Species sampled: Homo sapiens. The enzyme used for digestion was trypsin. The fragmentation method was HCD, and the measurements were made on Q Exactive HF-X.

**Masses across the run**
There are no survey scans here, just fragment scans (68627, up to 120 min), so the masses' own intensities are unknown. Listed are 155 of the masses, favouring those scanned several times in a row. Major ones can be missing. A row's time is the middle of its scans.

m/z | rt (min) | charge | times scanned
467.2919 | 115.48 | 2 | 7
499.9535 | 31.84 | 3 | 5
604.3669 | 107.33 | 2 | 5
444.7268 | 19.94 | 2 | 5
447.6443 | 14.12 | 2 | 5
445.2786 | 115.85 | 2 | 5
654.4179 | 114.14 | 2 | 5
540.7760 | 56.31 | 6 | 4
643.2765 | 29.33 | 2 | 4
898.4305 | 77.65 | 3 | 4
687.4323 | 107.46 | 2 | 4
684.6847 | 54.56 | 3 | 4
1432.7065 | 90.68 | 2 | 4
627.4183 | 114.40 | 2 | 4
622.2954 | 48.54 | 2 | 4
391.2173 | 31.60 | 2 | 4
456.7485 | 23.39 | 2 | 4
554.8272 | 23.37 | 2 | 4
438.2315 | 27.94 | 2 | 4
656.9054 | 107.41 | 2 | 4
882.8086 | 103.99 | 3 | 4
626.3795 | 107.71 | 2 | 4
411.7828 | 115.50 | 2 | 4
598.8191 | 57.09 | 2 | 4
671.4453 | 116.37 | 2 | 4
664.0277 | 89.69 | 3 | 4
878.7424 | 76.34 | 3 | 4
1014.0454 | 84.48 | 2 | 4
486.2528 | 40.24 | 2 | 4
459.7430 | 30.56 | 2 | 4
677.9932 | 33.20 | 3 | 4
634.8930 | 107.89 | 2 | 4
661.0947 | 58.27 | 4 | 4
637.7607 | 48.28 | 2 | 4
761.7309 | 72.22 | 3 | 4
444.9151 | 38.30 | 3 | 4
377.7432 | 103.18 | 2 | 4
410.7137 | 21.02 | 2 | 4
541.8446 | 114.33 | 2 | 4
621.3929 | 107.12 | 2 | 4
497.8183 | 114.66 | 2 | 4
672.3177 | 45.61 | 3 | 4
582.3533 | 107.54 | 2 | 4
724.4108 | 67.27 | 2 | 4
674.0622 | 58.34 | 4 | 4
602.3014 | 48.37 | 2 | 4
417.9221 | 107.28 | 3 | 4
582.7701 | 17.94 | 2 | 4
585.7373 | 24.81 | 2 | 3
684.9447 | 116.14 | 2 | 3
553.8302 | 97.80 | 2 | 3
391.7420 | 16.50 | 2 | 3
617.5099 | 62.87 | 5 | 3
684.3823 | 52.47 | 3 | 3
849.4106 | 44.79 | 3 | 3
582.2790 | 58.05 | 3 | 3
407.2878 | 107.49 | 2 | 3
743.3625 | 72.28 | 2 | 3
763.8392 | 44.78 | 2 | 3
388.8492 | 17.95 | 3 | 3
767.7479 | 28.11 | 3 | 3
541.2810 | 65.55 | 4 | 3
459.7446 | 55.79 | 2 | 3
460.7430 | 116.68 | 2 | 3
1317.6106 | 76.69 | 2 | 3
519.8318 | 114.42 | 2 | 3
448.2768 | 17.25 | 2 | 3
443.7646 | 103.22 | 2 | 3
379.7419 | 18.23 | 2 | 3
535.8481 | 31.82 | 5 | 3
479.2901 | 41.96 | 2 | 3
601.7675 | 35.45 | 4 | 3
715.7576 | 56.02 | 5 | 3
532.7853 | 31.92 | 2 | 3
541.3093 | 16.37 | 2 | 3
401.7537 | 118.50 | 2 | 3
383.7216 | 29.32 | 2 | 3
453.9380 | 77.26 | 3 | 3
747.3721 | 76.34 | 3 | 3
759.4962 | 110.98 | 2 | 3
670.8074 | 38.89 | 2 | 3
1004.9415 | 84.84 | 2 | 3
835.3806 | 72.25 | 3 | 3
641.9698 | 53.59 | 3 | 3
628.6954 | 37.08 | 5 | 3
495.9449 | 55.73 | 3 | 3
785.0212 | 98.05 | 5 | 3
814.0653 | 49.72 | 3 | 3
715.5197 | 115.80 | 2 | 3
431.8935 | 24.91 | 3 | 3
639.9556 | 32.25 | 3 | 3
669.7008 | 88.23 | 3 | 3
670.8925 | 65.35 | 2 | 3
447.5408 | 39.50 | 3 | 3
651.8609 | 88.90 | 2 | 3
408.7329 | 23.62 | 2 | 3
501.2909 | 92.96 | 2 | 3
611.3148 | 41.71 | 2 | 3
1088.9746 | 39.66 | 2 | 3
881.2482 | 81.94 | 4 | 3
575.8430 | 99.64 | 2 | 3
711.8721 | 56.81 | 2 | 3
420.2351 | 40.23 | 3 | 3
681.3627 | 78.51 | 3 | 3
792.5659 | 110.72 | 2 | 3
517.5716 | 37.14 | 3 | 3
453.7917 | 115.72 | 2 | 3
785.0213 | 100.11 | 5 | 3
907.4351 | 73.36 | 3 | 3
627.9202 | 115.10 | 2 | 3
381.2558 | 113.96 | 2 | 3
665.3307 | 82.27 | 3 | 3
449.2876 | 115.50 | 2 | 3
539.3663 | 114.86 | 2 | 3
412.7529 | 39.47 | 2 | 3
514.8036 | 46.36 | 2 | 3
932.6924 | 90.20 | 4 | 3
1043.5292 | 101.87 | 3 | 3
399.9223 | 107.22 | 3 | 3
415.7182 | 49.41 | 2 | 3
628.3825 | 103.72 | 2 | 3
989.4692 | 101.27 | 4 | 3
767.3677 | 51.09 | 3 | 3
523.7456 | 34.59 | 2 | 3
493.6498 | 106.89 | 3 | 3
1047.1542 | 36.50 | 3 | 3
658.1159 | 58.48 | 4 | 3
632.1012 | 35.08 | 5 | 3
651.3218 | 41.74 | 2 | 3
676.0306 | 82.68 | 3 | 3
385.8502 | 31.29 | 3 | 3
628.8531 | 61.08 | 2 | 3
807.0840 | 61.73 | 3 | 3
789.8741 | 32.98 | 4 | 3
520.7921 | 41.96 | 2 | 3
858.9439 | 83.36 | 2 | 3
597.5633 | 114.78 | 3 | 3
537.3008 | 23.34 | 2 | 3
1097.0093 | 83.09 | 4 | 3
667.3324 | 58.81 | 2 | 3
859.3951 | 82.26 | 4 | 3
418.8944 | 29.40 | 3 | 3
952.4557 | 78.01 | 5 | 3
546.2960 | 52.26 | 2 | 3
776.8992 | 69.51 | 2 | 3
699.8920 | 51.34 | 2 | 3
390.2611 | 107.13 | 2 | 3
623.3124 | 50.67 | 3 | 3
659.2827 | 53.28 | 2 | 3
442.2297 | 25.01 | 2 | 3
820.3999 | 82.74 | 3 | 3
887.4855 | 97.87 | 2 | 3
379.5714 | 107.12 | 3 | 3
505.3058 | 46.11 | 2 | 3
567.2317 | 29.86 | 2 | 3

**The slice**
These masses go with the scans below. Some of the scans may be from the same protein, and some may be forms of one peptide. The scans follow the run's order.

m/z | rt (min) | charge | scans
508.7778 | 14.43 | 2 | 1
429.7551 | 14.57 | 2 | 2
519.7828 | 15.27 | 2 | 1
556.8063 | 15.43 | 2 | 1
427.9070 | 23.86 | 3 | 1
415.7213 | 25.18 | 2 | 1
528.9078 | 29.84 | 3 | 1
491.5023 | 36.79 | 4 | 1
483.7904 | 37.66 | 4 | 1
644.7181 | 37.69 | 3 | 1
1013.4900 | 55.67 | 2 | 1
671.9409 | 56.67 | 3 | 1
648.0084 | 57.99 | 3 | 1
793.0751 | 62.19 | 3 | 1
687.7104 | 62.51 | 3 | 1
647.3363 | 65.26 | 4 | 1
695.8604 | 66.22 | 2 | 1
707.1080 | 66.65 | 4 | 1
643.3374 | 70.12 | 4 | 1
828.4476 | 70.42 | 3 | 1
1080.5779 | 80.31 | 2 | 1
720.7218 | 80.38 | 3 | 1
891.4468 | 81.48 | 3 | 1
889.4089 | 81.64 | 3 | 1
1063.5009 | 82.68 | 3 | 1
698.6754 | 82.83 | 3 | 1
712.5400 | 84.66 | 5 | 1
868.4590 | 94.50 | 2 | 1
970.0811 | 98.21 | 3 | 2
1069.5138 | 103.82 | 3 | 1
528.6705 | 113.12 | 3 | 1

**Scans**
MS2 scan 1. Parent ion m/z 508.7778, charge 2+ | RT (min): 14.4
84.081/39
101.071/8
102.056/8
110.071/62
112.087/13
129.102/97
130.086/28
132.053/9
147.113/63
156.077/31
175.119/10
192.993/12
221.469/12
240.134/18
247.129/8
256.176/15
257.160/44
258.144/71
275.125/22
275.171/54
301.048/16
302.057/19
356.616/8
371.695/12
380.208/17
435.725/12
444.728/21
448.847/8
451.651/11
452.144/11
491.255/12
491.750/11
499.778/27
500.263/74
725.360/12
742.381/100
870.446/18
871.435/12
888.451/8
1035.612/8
Peak labels:
* 84.081 = immonium K-NH3
* 101.071 = immonium Q
* 102.056 = immonium E
* 112.087 = immonium R-NH3
* 129.102 = y1-H2O
* 130.086 = y1-NH3
* 147.113 = y1
* 256.176 = b2
* 257.160 = b4++
* 258.144 = y2-NH3
* 275.171 = y2
* 371.695 = b6++
* 435.725 = b7++
* 500.263 = precursor-NH3++
* 725.360 = b6-NH3
* 742.381 = b6
* 870.446 = b7
Putative peptide: RVKENDQK [high]
Protein: Large ribosomal subunit protein eL21 (RPL21, P46778)

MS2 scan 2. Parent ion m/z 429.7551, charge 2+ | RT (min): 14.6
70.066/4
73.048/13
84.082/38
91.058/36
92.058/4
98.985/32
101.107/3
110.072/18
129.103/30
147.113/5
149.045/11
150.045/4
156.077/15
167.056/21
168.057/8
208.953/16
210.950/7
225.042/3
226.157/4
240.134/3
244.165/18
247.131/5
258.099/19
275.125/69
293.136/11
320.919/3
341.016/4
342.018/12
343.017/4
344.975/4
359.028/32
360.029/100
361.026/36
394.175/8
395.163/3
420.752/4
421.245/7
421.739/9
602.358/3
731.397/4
Peak labels:
* 70.066 = immonium P
* 84.082 = immonium K-NH3
* 101.107 = a1
* 129.103 = y1-H2O
* 147.113 = y1
* 226.157 = y2-H2O
* 240.134 = b2-NH3
* 244.165 = y2
* 420.752 = precursor-H2O++
* 421.245 = precursor-NH3++
* 602.358 = y5
Putative peptide: KQEKTPK [high]
Protein: Nucleophosmin (NPM1, P06748) (or a close relative)

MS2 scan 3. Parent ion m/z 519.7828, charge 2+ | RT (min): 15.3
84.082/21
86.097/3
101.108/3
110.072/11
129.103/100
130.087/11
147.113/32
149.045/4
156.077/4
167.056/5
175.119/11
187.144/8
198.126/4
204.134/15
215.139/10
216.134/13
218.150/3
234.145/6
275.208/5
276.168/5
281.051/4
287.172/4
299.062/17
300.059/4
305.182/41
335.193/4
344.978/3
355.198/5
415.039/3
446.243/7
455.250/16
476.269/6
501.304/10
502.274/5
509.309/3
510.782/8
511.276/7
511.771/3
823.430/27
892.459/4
Peak labels:
* 84.082 = immonium K-NH3
* 101.108 = immonium K
* 129.103 = y1-H2O
* 130.087 = y1-NH3
* 147.113 = y1
* 198.126 = b2-H2O
* 216.134 = b2
* 275.208 = y2
* 476.269 = y8++
* 509.309 = y4
* 510.782 = precursor-H2O++
* 511.276 = precursor-NH3++
* 823.430 = y7
* 892.459 = b8
Putative peptide: SKGQESFKK [very high]
Protein: Nucleophosmin (NPM1, P06748)

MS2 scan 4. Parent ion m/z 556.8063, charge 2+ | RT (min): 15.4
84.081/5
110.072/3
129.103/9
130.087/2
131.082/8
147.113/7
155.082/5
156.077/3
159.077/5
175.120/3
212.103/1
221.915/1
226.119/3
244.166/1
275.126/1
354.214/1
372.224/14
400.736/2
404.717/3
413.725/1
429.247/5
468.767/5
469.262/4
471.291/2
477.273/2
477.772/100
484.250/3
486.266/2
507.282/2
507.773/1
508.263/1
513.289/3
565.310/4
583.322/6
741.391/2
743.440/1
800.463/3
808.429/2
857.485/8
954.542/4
Peak labels:
* 84.081 = immonium K-NH3
* 129.103 = y1-H2O
* 130.087 = y1-NH3
* 131.082 = a2
* 147.113 = y1
* 155.082 = internal-PG
* 159.077 = b2
* 212.103 = internal-PGG
* 226.119 = internal-PQ
* 354.214 = y3-H2O
* 372.224 = y3
* 400.736 = y8++
* 429.247 = y9++
* 468.767 = y10-H2O++
* 469.262 = y10-NH3++
* 471.291 = y4
* 477.772 = y10++
* 484.250 = internal-PGGGSK
* 513.289 = y11++
* 741.391 = b9
* 743.440 = y7
* 800.463 = y8
* 857.485 = y9
* 954.542 = y10
Putative peptide: SAPGGGSKVPQK [very high]
Protein: Nucleophosmin (NPM1, P06748)

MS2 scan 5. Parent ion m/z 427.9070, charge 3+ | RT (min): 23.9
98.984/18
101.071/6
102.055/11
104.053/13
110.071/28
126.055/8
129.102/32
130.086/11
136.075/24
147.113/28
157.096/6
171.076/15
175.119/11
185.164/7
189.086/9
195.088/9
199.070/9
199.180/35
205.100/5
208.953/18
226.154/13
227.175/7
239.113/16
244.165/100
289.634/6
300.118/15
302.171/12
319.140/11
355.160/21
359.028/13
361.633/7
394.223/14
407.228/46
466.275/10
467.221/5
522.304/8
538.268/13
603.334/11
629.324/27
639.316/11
Peak labels:
* 110.071 = immonium H
* 129.102 = y1-H2O
* 130.086 = y1-NH3
* 136.075 = immonium Y
* 147.113 = y1
* 239.113 = b2
* 302.171 = y4++
* 394.223 = y9+++
* 466.275 = y3
* 467.221 = b4
* 522.304 = y8++
* 603.334 = y4
Putative peptide: THIDVIHYRK [very high]
Protein: DNA replication licensing factor MCM4 (MCM4, P33991)

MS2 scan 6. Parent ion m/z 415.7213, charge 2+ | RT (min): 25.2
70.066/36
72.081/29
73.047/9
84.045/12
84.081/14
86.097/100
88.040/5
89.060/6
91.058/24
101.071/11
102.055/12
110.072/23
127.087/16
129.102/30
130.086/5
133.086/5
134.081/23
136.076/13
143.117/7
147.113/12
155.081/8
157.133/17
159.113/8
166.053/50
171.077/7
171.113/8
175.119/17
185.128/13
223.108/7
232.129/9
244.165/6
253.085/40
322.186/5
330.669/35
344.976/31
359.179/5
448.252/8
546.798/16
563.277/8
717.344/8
Peak labels:
* 70.066 = immonium P
* 72.081 = immonium V
* 86.097 = immonium L/I
* 88.040 = immonium D
* 143.117 = a2
* 171.113 = b2
* 175.119 = y1
* 330.669 = y6++
* 359.179 = y7++
* 448.252 = y4
* 563.277 = y5
Putative peptide: LGPDSSVR [very high]
Protein: E3 ubiquitin-protein ligase HECTD1 (HECTD1, Q9ULT8)

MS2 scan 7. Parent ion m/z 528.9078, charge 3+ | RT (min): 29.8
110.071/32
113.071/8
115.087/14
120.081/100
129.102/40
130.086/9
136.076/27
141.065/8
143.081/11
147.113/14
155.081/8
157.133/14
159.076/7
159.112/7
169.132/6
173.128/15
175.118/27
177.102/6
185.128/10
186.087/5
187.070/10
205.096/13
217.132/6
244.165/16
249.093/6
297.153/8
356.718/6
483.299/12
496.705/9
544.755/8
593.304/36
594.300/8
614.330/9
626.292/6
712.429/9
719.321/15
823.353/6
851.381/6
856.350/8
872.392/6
Peak labels:
* 110.071 = immonium H
* 120.081 = immonium F
* 136.076 = immonium Y
* 159.076 = internal-GE-CO
* 175.118 = y1
* 177.102 = a2
* 187.070 = internal-GE
* 205.096 = b2
* 297.153 = y5++
* 496.705 = b8++
* 544.755 = y9++
* 593.304 = y5
* 626.292 = y10++
* 719.321 = y12++
* 823.353 = y7
Putative peptide: FGEYHKDDPSSFR [very high]
Protein: Protein transport protein Sec23A (SEC23A, Q15436)

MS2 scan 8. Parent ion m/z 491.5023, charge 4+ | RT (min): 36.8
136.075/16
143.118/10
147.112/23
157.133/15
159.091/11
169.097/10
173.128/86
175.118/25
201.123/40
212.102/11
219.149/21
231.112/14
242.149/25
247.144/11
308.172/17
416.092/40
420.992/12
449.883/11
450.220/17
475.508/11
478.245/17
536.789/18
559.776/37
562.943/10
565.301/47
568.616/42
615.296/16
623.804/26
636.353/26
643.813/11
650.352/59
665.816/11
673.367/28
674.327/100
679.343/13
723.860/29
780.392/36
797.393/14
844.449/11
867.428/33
Peak labels:
* 136.075 = immonium Y
* 175.118 = y1
* 242.149 = b3
* 449.883 = y11+++
* 450.220 = y11+++ iso1
* 478.245 = y8++
* 559.776 = y9++
* 615.296 = y10-NH3++
* 623.804 = y10++
* 665.816 = y11-NH3++
* 674.327 = y11++
* 723.860 = y12++
* 797.393 = y13++
Putative peptide: GAIQFVTQYQHSSGQRR [very high]
Protein: Protein transport protein Sec23A (SEC23A, Q15436)

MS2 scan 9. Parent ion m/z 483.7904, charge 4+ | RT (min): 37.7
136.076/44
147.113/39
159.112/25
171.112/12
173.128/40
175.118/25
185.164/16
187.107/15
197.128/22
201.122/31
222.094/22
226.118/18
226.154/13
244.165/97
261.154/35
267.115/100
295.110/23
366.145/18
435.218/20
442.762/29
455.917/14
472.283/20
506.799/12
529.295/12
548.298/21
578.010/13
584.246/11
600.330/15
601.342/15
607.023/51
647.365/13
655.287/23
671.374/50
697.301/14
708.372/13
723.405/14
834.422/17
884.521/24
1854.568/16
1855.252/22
Peak labels:
* 147.113 = y1
* 173.128 = a2
* 201.122 = b2
* 244.165 = y4++
* 261.154 = y2
* 442.762 = y8++
* 578.010 = y15+++
* 607.023 = y16+++
* 723.405 = b13++
* 884.521 = y8
Putative peptide: LSVIHRDVKPSNVLINK [high]
Protein: Dual specificity mitogen-activated protein kinase kinase 3 (MAP2K3, P46734)

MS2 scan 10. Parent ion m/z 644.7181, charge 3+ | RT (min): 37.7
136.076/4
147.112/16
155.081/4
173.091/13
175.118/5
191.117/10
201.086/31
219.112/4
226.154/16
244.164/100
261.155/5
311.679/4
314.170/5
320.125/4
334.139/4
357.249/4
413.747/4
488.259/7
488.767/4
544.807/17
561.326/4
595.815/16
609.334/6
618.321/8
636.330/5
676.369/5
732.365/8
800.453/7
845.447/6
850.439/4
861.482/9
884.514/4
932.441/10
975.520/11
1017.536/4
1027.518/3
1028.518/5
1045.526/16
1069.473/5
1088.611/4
The same neutral mass as scan 9, in a different charge state and at about the same time. The peaks in common include scan 9's y1, y2, y4++ and y8.
Peak labels:
* 147.112 = y1
* 244.164 = y4++
* 261.155 = y2
* 884.514 = y8
Putative peptide: LSVIHRDVKPSNVLINK [high]
Protein: Dual specificity mitogen-activated protein kinase kinase 3 (MAP2K3, P46734)
Looks chimeric with: AELNGKDGFIPK, 2+, precursor 644.85. Ions: b2 201.086, b3 314.170, y3 357.249, y6 676.369, y8 861.482, b9 932.441, y9 975.520, b10 1045.526, y10 1088.611

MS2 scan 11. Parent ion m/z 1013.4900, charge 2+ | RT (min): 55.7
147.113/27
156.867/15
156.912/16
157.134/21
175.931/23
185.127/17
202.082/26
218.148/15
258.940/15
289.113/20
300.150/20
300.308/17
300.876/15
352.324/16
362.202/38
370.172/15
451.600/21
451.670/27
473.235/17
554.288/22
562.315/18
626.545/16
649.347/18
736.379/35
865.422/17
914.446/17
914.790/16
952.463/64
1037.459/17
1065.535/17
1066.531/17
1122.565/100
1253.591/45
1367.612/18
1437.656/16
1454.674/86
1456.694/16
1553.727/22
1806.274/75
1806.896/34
Peak labels:
* 147.113 = y1
* 157.134 = a2
* 185.127 = b2
* 202.082 = internal-SN
* 218.148 = y2
* 289.113 = internal-SNS
* 362.202 = y4
* 473.235 = b5
* 554.288 = b6-H2O
* 562.315 = y6
* 649.347 = y7
* 736.379 = y8
* 865.422 = y9
* 952.463 = y10
* 1065.535 = y11
* 1066.531 = y11 iso1
* 1122.565 = y12
* 1253.591 = y13
* 1437.656 = y15-NH3
* 1454.674 = y15
* 1553.727 = y16
Putative peptide: ALSNSVSNMGLSESSSLGSAK [very high]
Protein: Forkhead box protein O3 (FOXO3, O43524)

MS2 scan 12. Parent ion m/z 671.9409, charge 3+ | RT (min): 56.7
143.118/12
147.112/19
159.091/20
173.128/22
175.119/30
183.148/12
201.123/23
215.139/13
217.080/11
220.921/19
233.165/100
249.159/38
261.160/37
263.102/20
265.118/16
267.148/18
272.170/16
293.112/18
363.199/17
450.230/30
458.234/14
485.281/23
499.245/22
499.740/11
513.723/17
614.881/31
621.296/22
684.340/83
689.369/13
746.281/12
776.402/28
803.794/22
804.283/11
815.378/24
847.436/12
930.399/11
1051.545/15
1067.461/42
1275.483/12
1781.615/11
Peak labels:
* 175.119 = y1
* 217.080 = internal-DT
* 233.165 = a2
* 261.160 = b2
* 263.102 = internal-FD
* 363.199 = y3
* 450.230 = y4
* 684.340 = y6
* 746.281 = y13++
* 803.794 = y14++
* 815.378 = y7
* 930.399 = y8
* 1275.483 = y11
Putative peptide: IFFDTDDDDDMPHSTSR [very high]
Protein: E3 ubiquitin-protein ligase Praja-1 (PJA1, Q8NG27)

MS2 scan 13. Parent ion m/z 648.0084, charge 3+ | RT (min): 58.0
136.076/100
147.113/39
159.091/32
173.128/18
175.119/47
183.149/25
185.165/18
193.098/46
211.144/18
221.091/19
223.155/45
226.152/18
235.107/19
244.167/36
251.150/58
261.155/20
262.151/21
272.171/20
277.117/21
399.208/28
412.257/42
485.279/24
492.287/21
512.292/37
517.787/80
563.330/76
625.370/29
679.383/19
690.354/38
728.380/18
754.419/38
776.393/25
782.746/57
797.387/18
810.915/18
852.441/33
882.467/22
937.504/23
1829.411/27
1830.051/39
Peak labels:
* 175.119 = y1
* 223.155 = a2
* 251.150 = b2
* 262.151 = y2
* 399.208 = y3
* 492.287 = b4
* 512.292 = y4
* 563.330 = b5
* 625.370 = y5
* 690.354 = y12++
* 754.419 = y6
* 882.467 = y7
Putative peptide: HLLQAPVDDAQEILHSR [very high]
Protein: Protein transport protein Sec23A (SEC23A, Q15436)

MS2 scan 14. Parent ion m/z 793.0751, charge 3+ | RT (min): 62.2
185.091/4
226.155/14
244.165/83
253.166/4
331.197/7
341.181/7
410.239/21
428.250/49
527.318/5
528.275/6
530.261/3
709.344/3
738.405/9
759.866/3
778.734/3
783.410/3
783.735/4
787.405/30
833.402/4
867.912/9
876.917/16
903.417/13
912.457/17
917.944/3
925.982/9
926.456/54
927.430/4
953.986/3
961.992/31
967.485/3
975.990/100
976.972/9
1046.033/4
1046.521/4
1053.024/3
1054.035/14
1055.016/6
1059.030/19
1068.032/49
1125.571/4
Peak labels: -
Putative peptide: unknown

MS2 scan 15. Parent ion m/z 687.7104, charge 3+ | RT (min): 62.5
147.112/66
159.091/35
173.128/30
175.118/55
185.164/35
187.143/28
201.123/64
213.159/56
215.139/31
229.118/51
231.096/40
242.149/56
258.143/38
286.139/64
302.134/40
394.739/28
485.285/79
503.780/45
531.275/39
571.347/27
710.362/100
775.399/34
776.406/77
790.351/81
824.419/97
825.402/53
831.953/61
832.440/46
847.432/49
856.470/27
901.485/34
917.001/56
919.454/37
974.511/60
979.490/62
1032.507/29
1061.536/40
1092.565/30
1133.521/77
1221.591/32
Peak labels:
* 147.112 = y1
* 201.123 = a2
* 229.118 = b2
* 258.143 = a3
* 286.139 = b3
* 485.285 = b9++
* 831.953 = y14++
* 856.470 = b8
* 917.001 = y16++
* 974.511 = y17++
* 979.490 = y8
* 1092.565 = y9
Putative peptide: IDGIIDKTIIGDFQKEQK [high]
Protein: Synapse-associated protein 1 (SYAP1, Q96A49)

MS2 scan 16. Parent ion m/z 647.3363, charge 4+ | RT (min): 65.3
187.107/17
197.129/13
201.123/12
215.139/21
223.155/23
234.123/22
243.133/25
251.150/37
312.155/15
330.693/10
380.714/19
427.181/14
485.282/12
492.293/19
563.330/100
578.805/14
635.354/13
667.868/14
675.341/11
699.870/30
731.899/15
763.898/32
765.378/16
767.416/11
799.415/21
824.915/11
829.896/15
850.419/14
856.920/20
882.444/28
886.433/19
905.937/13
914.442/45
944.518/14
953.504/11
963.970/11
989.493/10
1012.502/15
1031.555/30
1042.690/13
Relative to scan 13, the neutral mass is about 644.31 Da heavier. The peaks in common include scan 13's b2, b4 and b5. Shifted by that mass, divided by the ion's charge: that scan's y12++ to 1012.502 (y17++ here).
Peak labels:
* 197.129 = internal-PV
* 215.139 = internal-EI-CO
* 223.155 = a2
* 243.133 = internal-EI
* 251.150 = b2
* 312.155 = internal-PVD
* 330.693 = b6++
* 427.181 = internal-PVDD
* 492.293 = b4
* 563.330 = b5
* 578.805 = y9++
* 635.354 = y10++
* 667.868 = y11-CH4SO++
* 675.341 = y17+++
* 699.870 = y11++
* 731.899 = y12-CH4SO++
* 763.898 = y12++
* 767.416 = y13-CH4SO++
* 799.415 = y13++
* 856.920 = y14++
* 882.444 = y15-CH4SO++
* 905.937 = y15-NH3++
* 914.442 = y15++
* 953.504 = b17-H2O++
* 963.970 = y16++
* 989.493 = b9
* 1012.502 = y17++
Putative peptide: HLLQAPVDDAQEILHSRFPM[+15.9949]PR [very high]
Protein: Protein transport protein Sec23A (SEC23A, Q15436)

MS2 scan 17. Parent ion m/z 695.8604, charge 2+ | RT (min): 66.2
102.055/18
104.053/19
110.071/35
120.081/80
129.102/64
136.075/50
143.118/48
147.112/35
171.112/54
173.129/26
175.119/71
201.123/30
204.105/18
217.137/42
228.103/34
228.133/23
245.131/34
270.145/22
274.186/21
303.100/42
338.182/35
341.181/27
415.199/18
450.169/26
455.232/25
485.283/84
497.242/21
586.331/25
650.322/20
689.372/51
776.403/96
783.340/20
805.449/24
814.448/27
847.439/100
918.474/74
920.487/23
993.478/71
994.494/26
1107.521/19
Peak labels:
* 136.075 = immonium Y
* 143.118 = a2
* 171.112 = b2
* 175.119 = y1
* 338.182 = y2
* 497.242 = y8++
* 783.340 = y6
* 993.478 = y8
* 1107.521 = y9
Putative peptide: AVLNPLCQVDYR [very high]
Protein: Protein transport protein Sec23A (SEC23A, Q15436) (or a close relative)

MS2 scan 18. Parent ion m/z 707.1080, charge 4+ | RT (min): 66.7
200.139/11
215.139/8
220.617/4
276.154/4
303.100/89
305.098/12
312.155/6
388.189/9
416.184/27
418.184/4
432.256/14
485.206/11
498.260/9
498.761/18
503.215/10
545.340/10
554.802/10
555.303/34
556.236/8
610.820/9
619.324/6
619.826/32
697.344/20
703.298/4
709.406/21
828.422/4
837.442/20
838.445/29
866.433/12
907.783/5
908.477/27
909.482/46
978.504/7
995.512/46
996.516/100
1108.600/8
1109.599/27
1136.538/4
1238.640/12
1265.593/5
Peak labels:
* 498.260 = b5
* 498.761 = b9++
* 555.303 = b10++
* 610.820 = b11-H2O++
* 619.826 = b11++
* 709.406 = internal-PLSKPW
* 978.504 = b9-H2O
* 996.516 = b9
* 1109.599 = b10
* 1238.640 = b11
Putative peptide: SAEPLSKPWLEDDDSLLPAEIEDKK [low]
Protein: Interphotoreceptor matrix proteoglycan 2 (IMPG2, Q9BZV3), if the peptide is right

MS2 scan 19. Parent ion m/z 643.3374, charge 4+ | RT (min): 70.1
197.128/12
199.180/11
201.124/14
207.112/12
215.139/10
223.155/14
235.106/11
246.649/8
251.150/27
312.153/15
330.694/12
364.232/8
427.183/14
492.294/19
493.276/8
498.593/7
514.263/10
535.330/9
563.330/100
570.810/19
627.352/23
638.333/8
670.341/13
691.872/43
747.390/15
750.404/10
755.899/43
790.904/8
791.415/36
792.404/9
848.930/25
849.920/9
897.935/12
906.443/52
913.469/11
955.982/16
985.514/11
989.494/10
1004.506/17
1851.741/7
Relative to scan 16, the neutral mass is about 16.00 Da lighter. Recurring here: scan 16's b2, b4, b5, b6++ and b9. Moved by the same mass, divided by the ion's charge: that scan's y9++ to 570.810, y10++ to 627.352, y11++ to 691.872, y12++ to 755.899, y13++ to 791.415.
Peak labels:
* 197.128 = internal-PV
* 223.155 = a2
* 246.649 = b4++
* 251.150 = b2
* 312.153 = internal-PVD
* 330.694 = b6++
* 364.232 = b3
* 427.183 = internal-PVDD
* 492.294 = b4
* 493.276 = internal-EILH
* 514.263 = y8++
* 563.330 = b5
* 570.810 = y9++
* 627.352 = y10++
* 691.872 = y11++
* 747.390 = y12-NH3++
* 755.899 = y12++
* 791.415 = y13++
* 848.930 = y14++
* 897.935 = y15-NH3++
* 906.443 = y15++
* 955.982 = y16++
* 989.494 = b9
* 1004.506 = y17++
Putative peptide: HLLQAPVDDAQEILHSRFPMPR [very high]
Protein: Protein transport protein Sec23A (SEC23A, Q15436)

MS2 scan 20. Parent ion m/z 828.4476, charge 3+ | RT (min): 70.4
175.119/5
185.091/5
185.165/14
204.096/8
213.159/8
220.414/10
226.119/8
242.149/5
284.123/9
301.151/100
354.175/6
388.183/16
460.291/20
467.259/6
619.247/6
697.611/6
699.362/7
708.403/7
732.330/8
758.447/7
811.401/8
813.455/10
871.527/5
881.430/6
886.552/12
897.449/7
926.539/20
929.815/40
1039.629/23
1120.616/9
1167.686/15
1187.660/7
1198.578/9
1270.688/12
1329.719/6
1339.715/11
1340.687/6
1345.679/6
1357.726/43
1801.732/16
Peak labels:
* 175.119 = y1
* 699.362 = b12++
* 758.447 = y8
* 871.527 = y9
* 1187.660 = y13
Putative peptide: LRGKEDPWNSITSGALTGAVLAAR [low]
Protein: Mitochondrial import inner membrane translocase subunit Tim17-B (TIMM17B, O60830), if the peptide is right

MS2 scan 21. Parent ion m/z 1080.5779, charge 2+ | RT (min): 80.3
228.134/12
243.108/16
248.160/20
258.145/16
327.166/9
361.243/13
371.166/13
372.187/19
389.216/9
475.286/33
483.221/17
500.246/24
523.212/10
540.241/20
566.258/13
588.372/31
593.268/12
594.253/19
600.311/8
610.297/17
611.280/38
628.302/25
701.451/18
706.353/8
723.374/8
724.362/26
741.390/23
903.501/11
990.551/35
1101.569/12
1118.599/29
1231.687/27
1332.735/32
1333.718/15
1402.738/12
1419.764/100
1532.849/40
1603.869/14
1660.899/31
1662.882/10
Peak labels:
* 228.134 = internal-LN
* 243.108 = internal-NQ
* 248.160 = y2
* 258.145 = b3
* 361.243 = y3
* 371.166 = internal-NQGA
* 372.187 = b4
* 475.286 = y4
* 483.221 = b5-NH3
* 500.246 = b5
* 540.241 = b6-NH3
* 588.372 = y5
* 600.311 = a7
* 610.297 = b7-H2O
* 611.280 = b7-NH3
* 628.302 = b7
* 701.451 = y6
* 723.374 = b8-H2O
* 724.362 = b8-NH3
* 741.390 = b8
* 903.501 = y8
* 990.551 = y9
* 1101.569 = y10-NH3
* 1118.599 = y10
* 1231.687 = y11
* 1332.735 = y12
* 1402.738 = y13-NH3
* 1419.764 = y13
* 1532.849 = y14
* 1603.869 = y15
* 1660.899 = y16
Putative peptide: SGLNQGAISTLQSSDILNLTK [very high]
Protein: E3 ubiquitin-protein ligase HECTD1 (HECTD1, Q9ULT8)

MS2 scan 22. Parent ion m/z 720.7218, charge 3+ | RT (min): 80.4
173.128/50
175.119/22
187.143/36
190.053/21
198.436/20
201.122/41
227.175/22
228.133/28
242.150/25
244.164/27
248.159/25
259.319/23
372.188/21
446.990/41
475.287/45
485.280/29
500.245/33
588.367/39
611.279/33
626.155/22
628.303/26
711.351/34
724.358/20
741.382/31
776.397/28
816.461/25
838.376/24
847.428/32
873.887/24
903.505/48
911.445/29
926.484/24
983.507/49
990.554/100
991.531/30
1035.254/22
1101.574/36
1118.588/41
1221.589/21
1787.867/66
Same neutral mass as scan 21, at another charge and at about the same time. The peaks in common include that scan's b7, b8, y2, y4, y5, y8, y9 and y10.
Peak labels:
* 173.128 = internal-IS-CO
* 201.122 = internal-IS
* 227.175 = internal-IL
* 228.133 = internal-LN
* 242.150 = internal-LQ
* 248.159 = y2
* 372.188 = b4
* 475.287 = y4
* 500.245 = b5
* 588.367 = y5
* 611.279 = b7-NH3
* 628.303 = b7
* 724.358 = b8-NH3
* 741.382 = b8
* 903.505 = y8
* 911.445 = b10-H2O
* 990.554 = y9
* 1101.574 = y10-NH3
* 1118.588 = y10
Putative peptide: SGLNQGAISTLQSSDILNLTK [very high]
Protein: E3 ubiquitin-protein ligase HECTD1 (HECTD1, Q9ULT8)

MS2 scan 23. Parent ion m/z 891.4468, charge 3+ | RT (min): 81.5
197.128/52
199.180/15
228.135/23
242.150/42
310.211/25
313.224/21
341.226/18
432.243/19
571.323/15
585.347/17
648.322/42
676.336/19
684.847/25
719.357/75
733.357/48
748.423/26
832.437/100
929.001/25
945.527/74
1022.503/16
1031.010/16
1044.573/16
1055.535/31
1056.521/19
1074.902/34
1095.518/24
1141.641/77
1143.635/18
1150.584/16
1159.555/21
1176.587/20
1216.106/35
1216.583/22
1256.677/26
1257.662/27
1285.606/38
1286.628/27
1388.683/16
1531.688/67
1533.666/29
Peak labels:
* 197.128 = internal-PV
* 310.211 = internal-PVI
* 341.226 = b3
* 432.243 = y4
* 571.323 = y11++
* 585.347 = b5
* 648.322 = y6
* 719.357 = y7
* 748.423 = b6
* 832.437 = y8
* 945.527 = y9
* 1044.573 = y10
* 1055.535 = b9
* 1056.521 = b19++
* 1141.641 = y11
* 1256.677 = y12
* 1285.606 = b11
* 1531.688 = b13
Putative peptide: ARIPFYGSYTEMDPVIIASEGVEK [very high]
Protein: Signal recognition particle subunit SRP54 (SRP54, P61011)

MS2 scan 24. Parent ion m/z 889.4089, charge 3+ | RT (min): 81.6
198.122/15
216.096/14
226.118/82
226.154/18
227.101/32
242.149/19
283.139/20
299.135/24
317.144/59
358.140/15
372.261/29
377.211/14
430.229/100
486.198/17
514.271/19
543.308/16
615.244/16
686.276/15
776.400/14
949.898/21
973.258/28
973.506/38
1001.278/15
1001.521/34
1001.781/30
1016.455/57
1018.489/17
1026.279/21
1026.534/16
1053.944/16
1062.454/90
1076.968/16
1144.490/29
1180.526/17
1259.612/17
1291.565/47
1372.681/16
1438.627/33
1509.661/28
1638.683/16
Peak labels:
* 299.135 = b3-H2O
* 317.144 = b3
* 377.211 = y3
* 430.229 = b4
* 514.271 = y4
* 543.308 = b5
* 1053.944 = y18-NH3++
* 1062.454 = y18++
Putative peptide: TSQLIPEM[+15.9949]QE[-18.0106]AFFQCQVCAHTTR [very low] or TSQLIPE[-18.0106]M[+15.9949]QEAFFQCQVCAHTTR [very low]
Protein: DNA replication licensing factor MCM4 (MCM4, P33991), if the peptide is right

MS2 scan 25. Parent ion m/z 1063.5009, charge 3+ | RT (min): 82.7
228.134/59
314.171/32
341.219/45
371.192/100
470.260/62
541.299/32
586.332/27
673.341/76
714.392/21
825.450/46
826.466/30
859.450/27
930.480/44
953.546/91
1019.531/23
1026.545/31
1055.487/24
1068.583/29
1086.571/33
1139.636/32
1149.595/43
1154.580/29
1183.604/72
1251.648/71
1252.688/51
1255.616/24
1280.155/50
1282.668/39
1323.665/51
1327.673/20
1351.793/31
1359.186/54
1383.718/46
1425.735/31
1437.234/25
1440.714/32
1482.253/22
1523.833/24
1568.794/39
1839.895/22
Peak labels: -
Putative peptide: unassigned

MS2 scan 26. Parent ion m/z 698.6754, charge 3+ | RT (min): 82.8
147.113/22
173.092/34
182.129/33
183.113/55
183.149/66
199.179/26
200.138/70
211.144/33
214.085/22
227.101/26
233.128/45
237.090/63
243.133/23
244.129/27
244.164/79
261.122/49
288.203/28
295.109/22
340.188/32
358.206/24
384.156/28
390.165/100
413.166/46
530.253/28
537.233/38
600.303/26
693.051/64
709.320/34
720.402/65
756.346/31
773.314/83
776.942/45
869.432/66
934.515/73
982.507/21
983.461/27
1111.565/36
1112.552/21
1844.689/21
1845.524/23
Peak labels:
* 173.092 = y2-CH4SO
* 237.090 = y2
* 340.188 = internal-PEL
* 384.156 = y3
* 390.165 = internal-PYE
* 530.253 = b5
* 537.233 = internal-PYEF
* 600.303 = internal-PIPYE
* 709.320 = y6-CH4SO
* 756.346 = b7
* 773.314 = y6
* 869.432 = b8
* 982.507 = b9
* 983.461 = y8
* 1111.565 = b10
Putative peptide: TNGKEPELLEPIPYEFM[+15.9949]A [high]
Protein: Large ribosomal subunit protein eL21 (RPL21, P46778)

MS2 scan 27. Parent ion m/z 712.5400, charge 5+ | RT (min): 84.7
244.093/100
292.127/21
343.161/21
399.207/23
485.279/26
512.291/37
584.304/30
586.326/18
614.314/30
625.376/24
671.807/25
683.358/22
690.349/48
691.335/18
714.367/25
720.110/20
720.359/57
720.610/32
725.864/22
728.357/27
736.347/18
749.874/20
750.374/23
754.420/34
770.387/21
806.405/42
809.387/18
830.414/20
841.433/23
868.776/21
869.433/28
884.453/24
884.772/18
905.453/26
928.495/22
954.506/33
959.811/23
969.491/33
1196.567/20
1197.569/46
Against scan 13, this peptide measures about 1616.66 Da heavier. Recurring here: scan 13's y3, y4, y5, y6 and y12++.
Peak labels:
* 399.207 = y3
* 512.291 = y4
* 625.376 = y5
* 690.349 = y12++
* 725.864 = y13++
* 754.420 = y6
* 884.453 = y22+++
* 959.811 = y24+++
Putative peptide: SGYQDMPEYENFRHLLQAPVDDAQEILHSR [high]
Protein: Protein transport protein Sec23A (SEC23A, Q15436)

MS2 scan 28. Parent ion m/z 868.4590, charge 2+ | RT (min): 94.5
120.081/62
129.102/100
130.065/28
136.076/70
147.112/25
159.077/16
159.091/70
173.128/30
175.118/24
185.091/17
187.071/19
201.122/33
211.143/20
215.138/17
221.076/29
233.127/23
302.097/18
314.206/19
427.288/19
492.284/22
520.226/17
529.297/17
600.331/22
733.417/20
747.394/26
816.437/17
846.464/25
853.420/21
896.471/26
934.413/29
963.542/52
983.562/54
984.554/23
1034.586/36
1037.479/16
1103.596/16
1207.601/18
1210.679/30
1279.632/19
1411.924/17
Peak labels:
* 120.081 = immonium F
* 221.076 = y2
* 520.226 = y5
* 529.297 = b5
* 600.331 = b6
* 747.394 = b7
* 846.464 = b8
* 1103.596 = b10
* 1207.601 = y11
Putative peptide: KTDIAAFVKEILGEDS [high]
Protein: Dual specificity mitogen-activated protein kinase kinase 3 (MAP2K3, P46734)

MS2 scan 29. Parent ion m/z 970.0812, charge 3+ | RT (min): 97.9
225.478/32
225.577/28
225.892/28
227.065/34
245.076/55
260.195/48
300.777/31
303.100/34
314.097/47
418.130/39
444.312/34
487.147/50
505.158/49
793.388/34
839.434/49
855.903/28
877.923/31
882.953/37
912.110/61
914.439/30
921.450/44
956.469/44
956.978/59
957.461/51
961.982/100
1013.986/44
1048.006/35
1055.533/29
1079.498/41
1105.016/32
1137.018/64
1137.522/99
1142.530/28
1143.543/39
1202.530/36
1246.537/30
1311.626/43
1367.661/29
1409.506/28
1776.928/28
Peak labels:
* 260.195 = y2
* 303.100 = b2
* 418.130 = b3
* 487.147 = b4-H2O
* 505.158 = b4
* 839.434 = y14++
* 882.953 = y15++
* 956.469 = y16++
* 956.978 = y16++ iso1
* 1013.986 = y17++
* 1079.498 = y18++
* 1105.016 = y19-CH4SO++
* 1137.018 = y19++
* 1137.522 = y19++ iso1
* 1202.530 = y20++
* 1311.626 = y11
Putative peptide: [+42.0106]-MEDSMDMDM[+15.9949]SPLRPQNYLFGCELK [high]
Protein: Nucleophosmin (NPM1, P06748)

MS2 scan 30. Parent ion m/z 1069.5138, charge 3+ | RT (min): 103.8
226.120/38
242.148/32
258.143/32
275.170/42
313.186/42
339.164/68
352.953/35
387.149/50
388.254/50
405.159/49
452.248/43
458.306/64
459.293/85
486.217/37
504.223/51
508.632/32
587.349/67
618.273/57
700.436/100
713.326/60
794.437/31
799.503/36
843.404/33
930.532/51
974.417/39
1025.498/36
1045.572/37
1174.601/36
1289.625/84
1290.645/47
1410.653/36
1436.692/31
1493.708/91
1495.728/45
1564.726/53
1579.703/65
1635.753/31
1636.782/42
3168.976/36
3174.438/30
Peak labels:
* 242.148 = internal-LQ
* 258.143 = y2-NH3
* 275.170 = y2
* 313.186 = internal-LQA
* 387.149 = b4-H2O
* 388.254 = y3
* 405.159 = b4
* 459.293 = y4
* 486.217 = b5-H2O
* 504.223 = b5
* 587.349 = y5
* 618.273 = b6
* 700.436 = y6
* 713.326 = internal-PQMLQD
* 799.503 = y7
* 930.532 = y8
* 974.417 = b9
* 1045.572 = y9
* 1174.601 = y10
* 1289.625 = y11
* 1436.692 = y12
* 1493.708 = y13
Putative peptide: STSEVNPQMLQDLQAAGFDEDMVIQALQK [very high]
Protein: Serine/threonine-protein kinase LATS1 (LATS1, O95835)

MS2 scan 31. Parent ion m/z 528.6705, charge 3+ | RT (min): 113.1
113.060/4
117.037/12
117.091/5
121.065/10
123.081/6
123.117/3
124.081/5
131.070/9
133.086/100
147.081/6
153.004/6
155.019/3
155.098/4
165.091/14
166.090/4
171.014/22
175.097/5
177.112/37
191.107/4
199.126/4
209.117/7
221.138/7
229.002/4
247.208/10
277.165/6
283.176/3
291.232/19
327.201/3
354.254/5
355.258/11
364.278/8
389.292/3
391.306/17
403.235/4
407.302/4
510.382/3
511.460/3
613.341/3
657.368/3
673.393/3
Peak labels: -
Putative peptide: no confident match

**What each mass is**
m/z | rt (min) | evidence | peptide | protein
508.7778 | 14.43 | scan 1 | RVKENDQK | RPL21
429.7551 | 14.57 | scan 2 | KQEKTPK | NPM1 (or a close relative)
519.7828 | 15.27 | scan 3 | SKGQESFKK | NPM1
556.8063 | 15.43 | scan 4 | SAPGGGSKVPQK | NPM1
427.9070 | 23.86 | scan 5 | THIDVIHYRK | MCM4
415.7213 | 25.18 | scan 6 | LGPDSSVR | HECTD1
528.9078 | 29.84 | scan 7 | FGEYHKDDPSSFR | SEC23A
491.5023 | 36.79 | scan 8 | GAIQFVTQYQHSSGQRR | SEC23A
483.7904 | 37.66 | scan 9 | LSVIHRDVKPSNVLINK | MAP2K3
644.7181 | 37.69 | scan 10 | LSVIHRDVKPSNVLINK | MAP2K3
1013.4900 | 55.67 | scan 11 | ALSNSVSNMGLSESSSLGSAK | FOXO3
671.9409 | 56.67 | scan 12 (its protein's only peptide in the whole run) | IFFDTDDDDDMPHSTSR | PJA1 (rests on one peptide)
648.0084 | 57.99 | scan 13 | HLLQAPVDDAQEILHSR | SEC23A
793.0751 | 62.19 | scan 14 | unknown | -
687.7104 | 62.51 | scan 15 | IDGIIDKTIIGDFQKEQK | SYAP1
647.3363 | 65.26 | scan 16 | HLLQAPVDDAQEILHSRFPM[+15.9949]PR | SEC23A
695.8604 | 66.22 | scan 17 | AVLNPLCQVDYR | SEC23A (or a close relative)
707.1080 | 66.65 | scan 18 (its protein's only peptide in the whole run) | SAEPLSKPWLEDDDSLLPAEIEDKK (only a guess) | IMPG2, if the peptide is right (rests on one peptide)
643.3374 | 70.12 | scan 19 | HLLQAPVDDAQEILHSRFPMPR | SEC23A
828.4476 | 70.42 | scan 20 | LRGKEDPWNSITSGALTGAVLAAR (uncertain) | TIMM17B, if the peptide is right
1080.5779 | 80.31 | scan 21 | SGLNQGAISTLQSSDILNLTK | HECTD1
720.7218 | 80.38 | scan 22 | SGLNQGAISTLQSSDILNLTK | HECTD1
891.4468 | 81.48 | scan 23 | ARIPFYGSYTEMDPVIIASEGVEK | SRP54
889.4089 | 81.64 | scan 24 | TSQLIPEM[+15.9949]QE[-18.0106]AFFQCQVCAHTTR (only a guess) | MCM4, if the peptide is right
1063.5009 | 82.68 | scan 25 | unknown | -
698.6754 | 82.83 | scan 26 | TNGKEPELLEPIPYEFM[+15.9949]A | RPL21
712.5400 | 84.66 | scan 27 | SGYQDMPEYENFRHLLQAPVDDAQEILHSR | SEC23A
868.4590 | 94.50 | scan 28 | KTDIAAFVKEILGEDS | MAP2K3
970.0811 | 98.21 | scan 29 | [+42.0106]-MEDSMDMDM[+15.9949]SPLRPQNYLFGCELK | NPM1
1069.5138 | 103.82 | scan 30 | STSEVNPQMLQDLQAAGFDEDMVIQALQK | LATS1
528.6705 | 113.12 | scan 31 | unknown | -

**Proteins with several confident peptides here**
- Scans 1 and 26: 2 peptides of Large ribosomal subunit protein eL21 (RPL21, P46778). These scans cover residues 108-115 and 143-160 of its 160 residues.
- Scans 2, 3, 4 and 29: 4 peptides of Nucleophosmin (NPM1, P06748). These scans cover residues 1-24, 143-154 and 222-236 of its 294 residues. 1 of the peptides could also come from a close relative.
- Scans 6, 21 and 22: 2 peptides of E3 ubiquitin-protein ligase HECTD1 (HECTD1, Q9ULT8). These scans cover residues 1464-1471 and 1961-1981 of its 2610 residues.
- Scans 7, 8, 13, 16, 17, 19 and 27: 6 peptides of Protein transport protein Sec23A (SEC23A, Q15436). These scans cover residues 68-79, 477-493, 557-569 and 670-704 of its 765 residues. 1 of the peptides could also come from a close relative.
- Scans 9, 10 and 28: 2 peptides of Dual specificity mitogen-activated protein kinase kinase 3 (MAP2K3, P46734). These scans cover residues 184-200 and 332-347 of its 347 residues.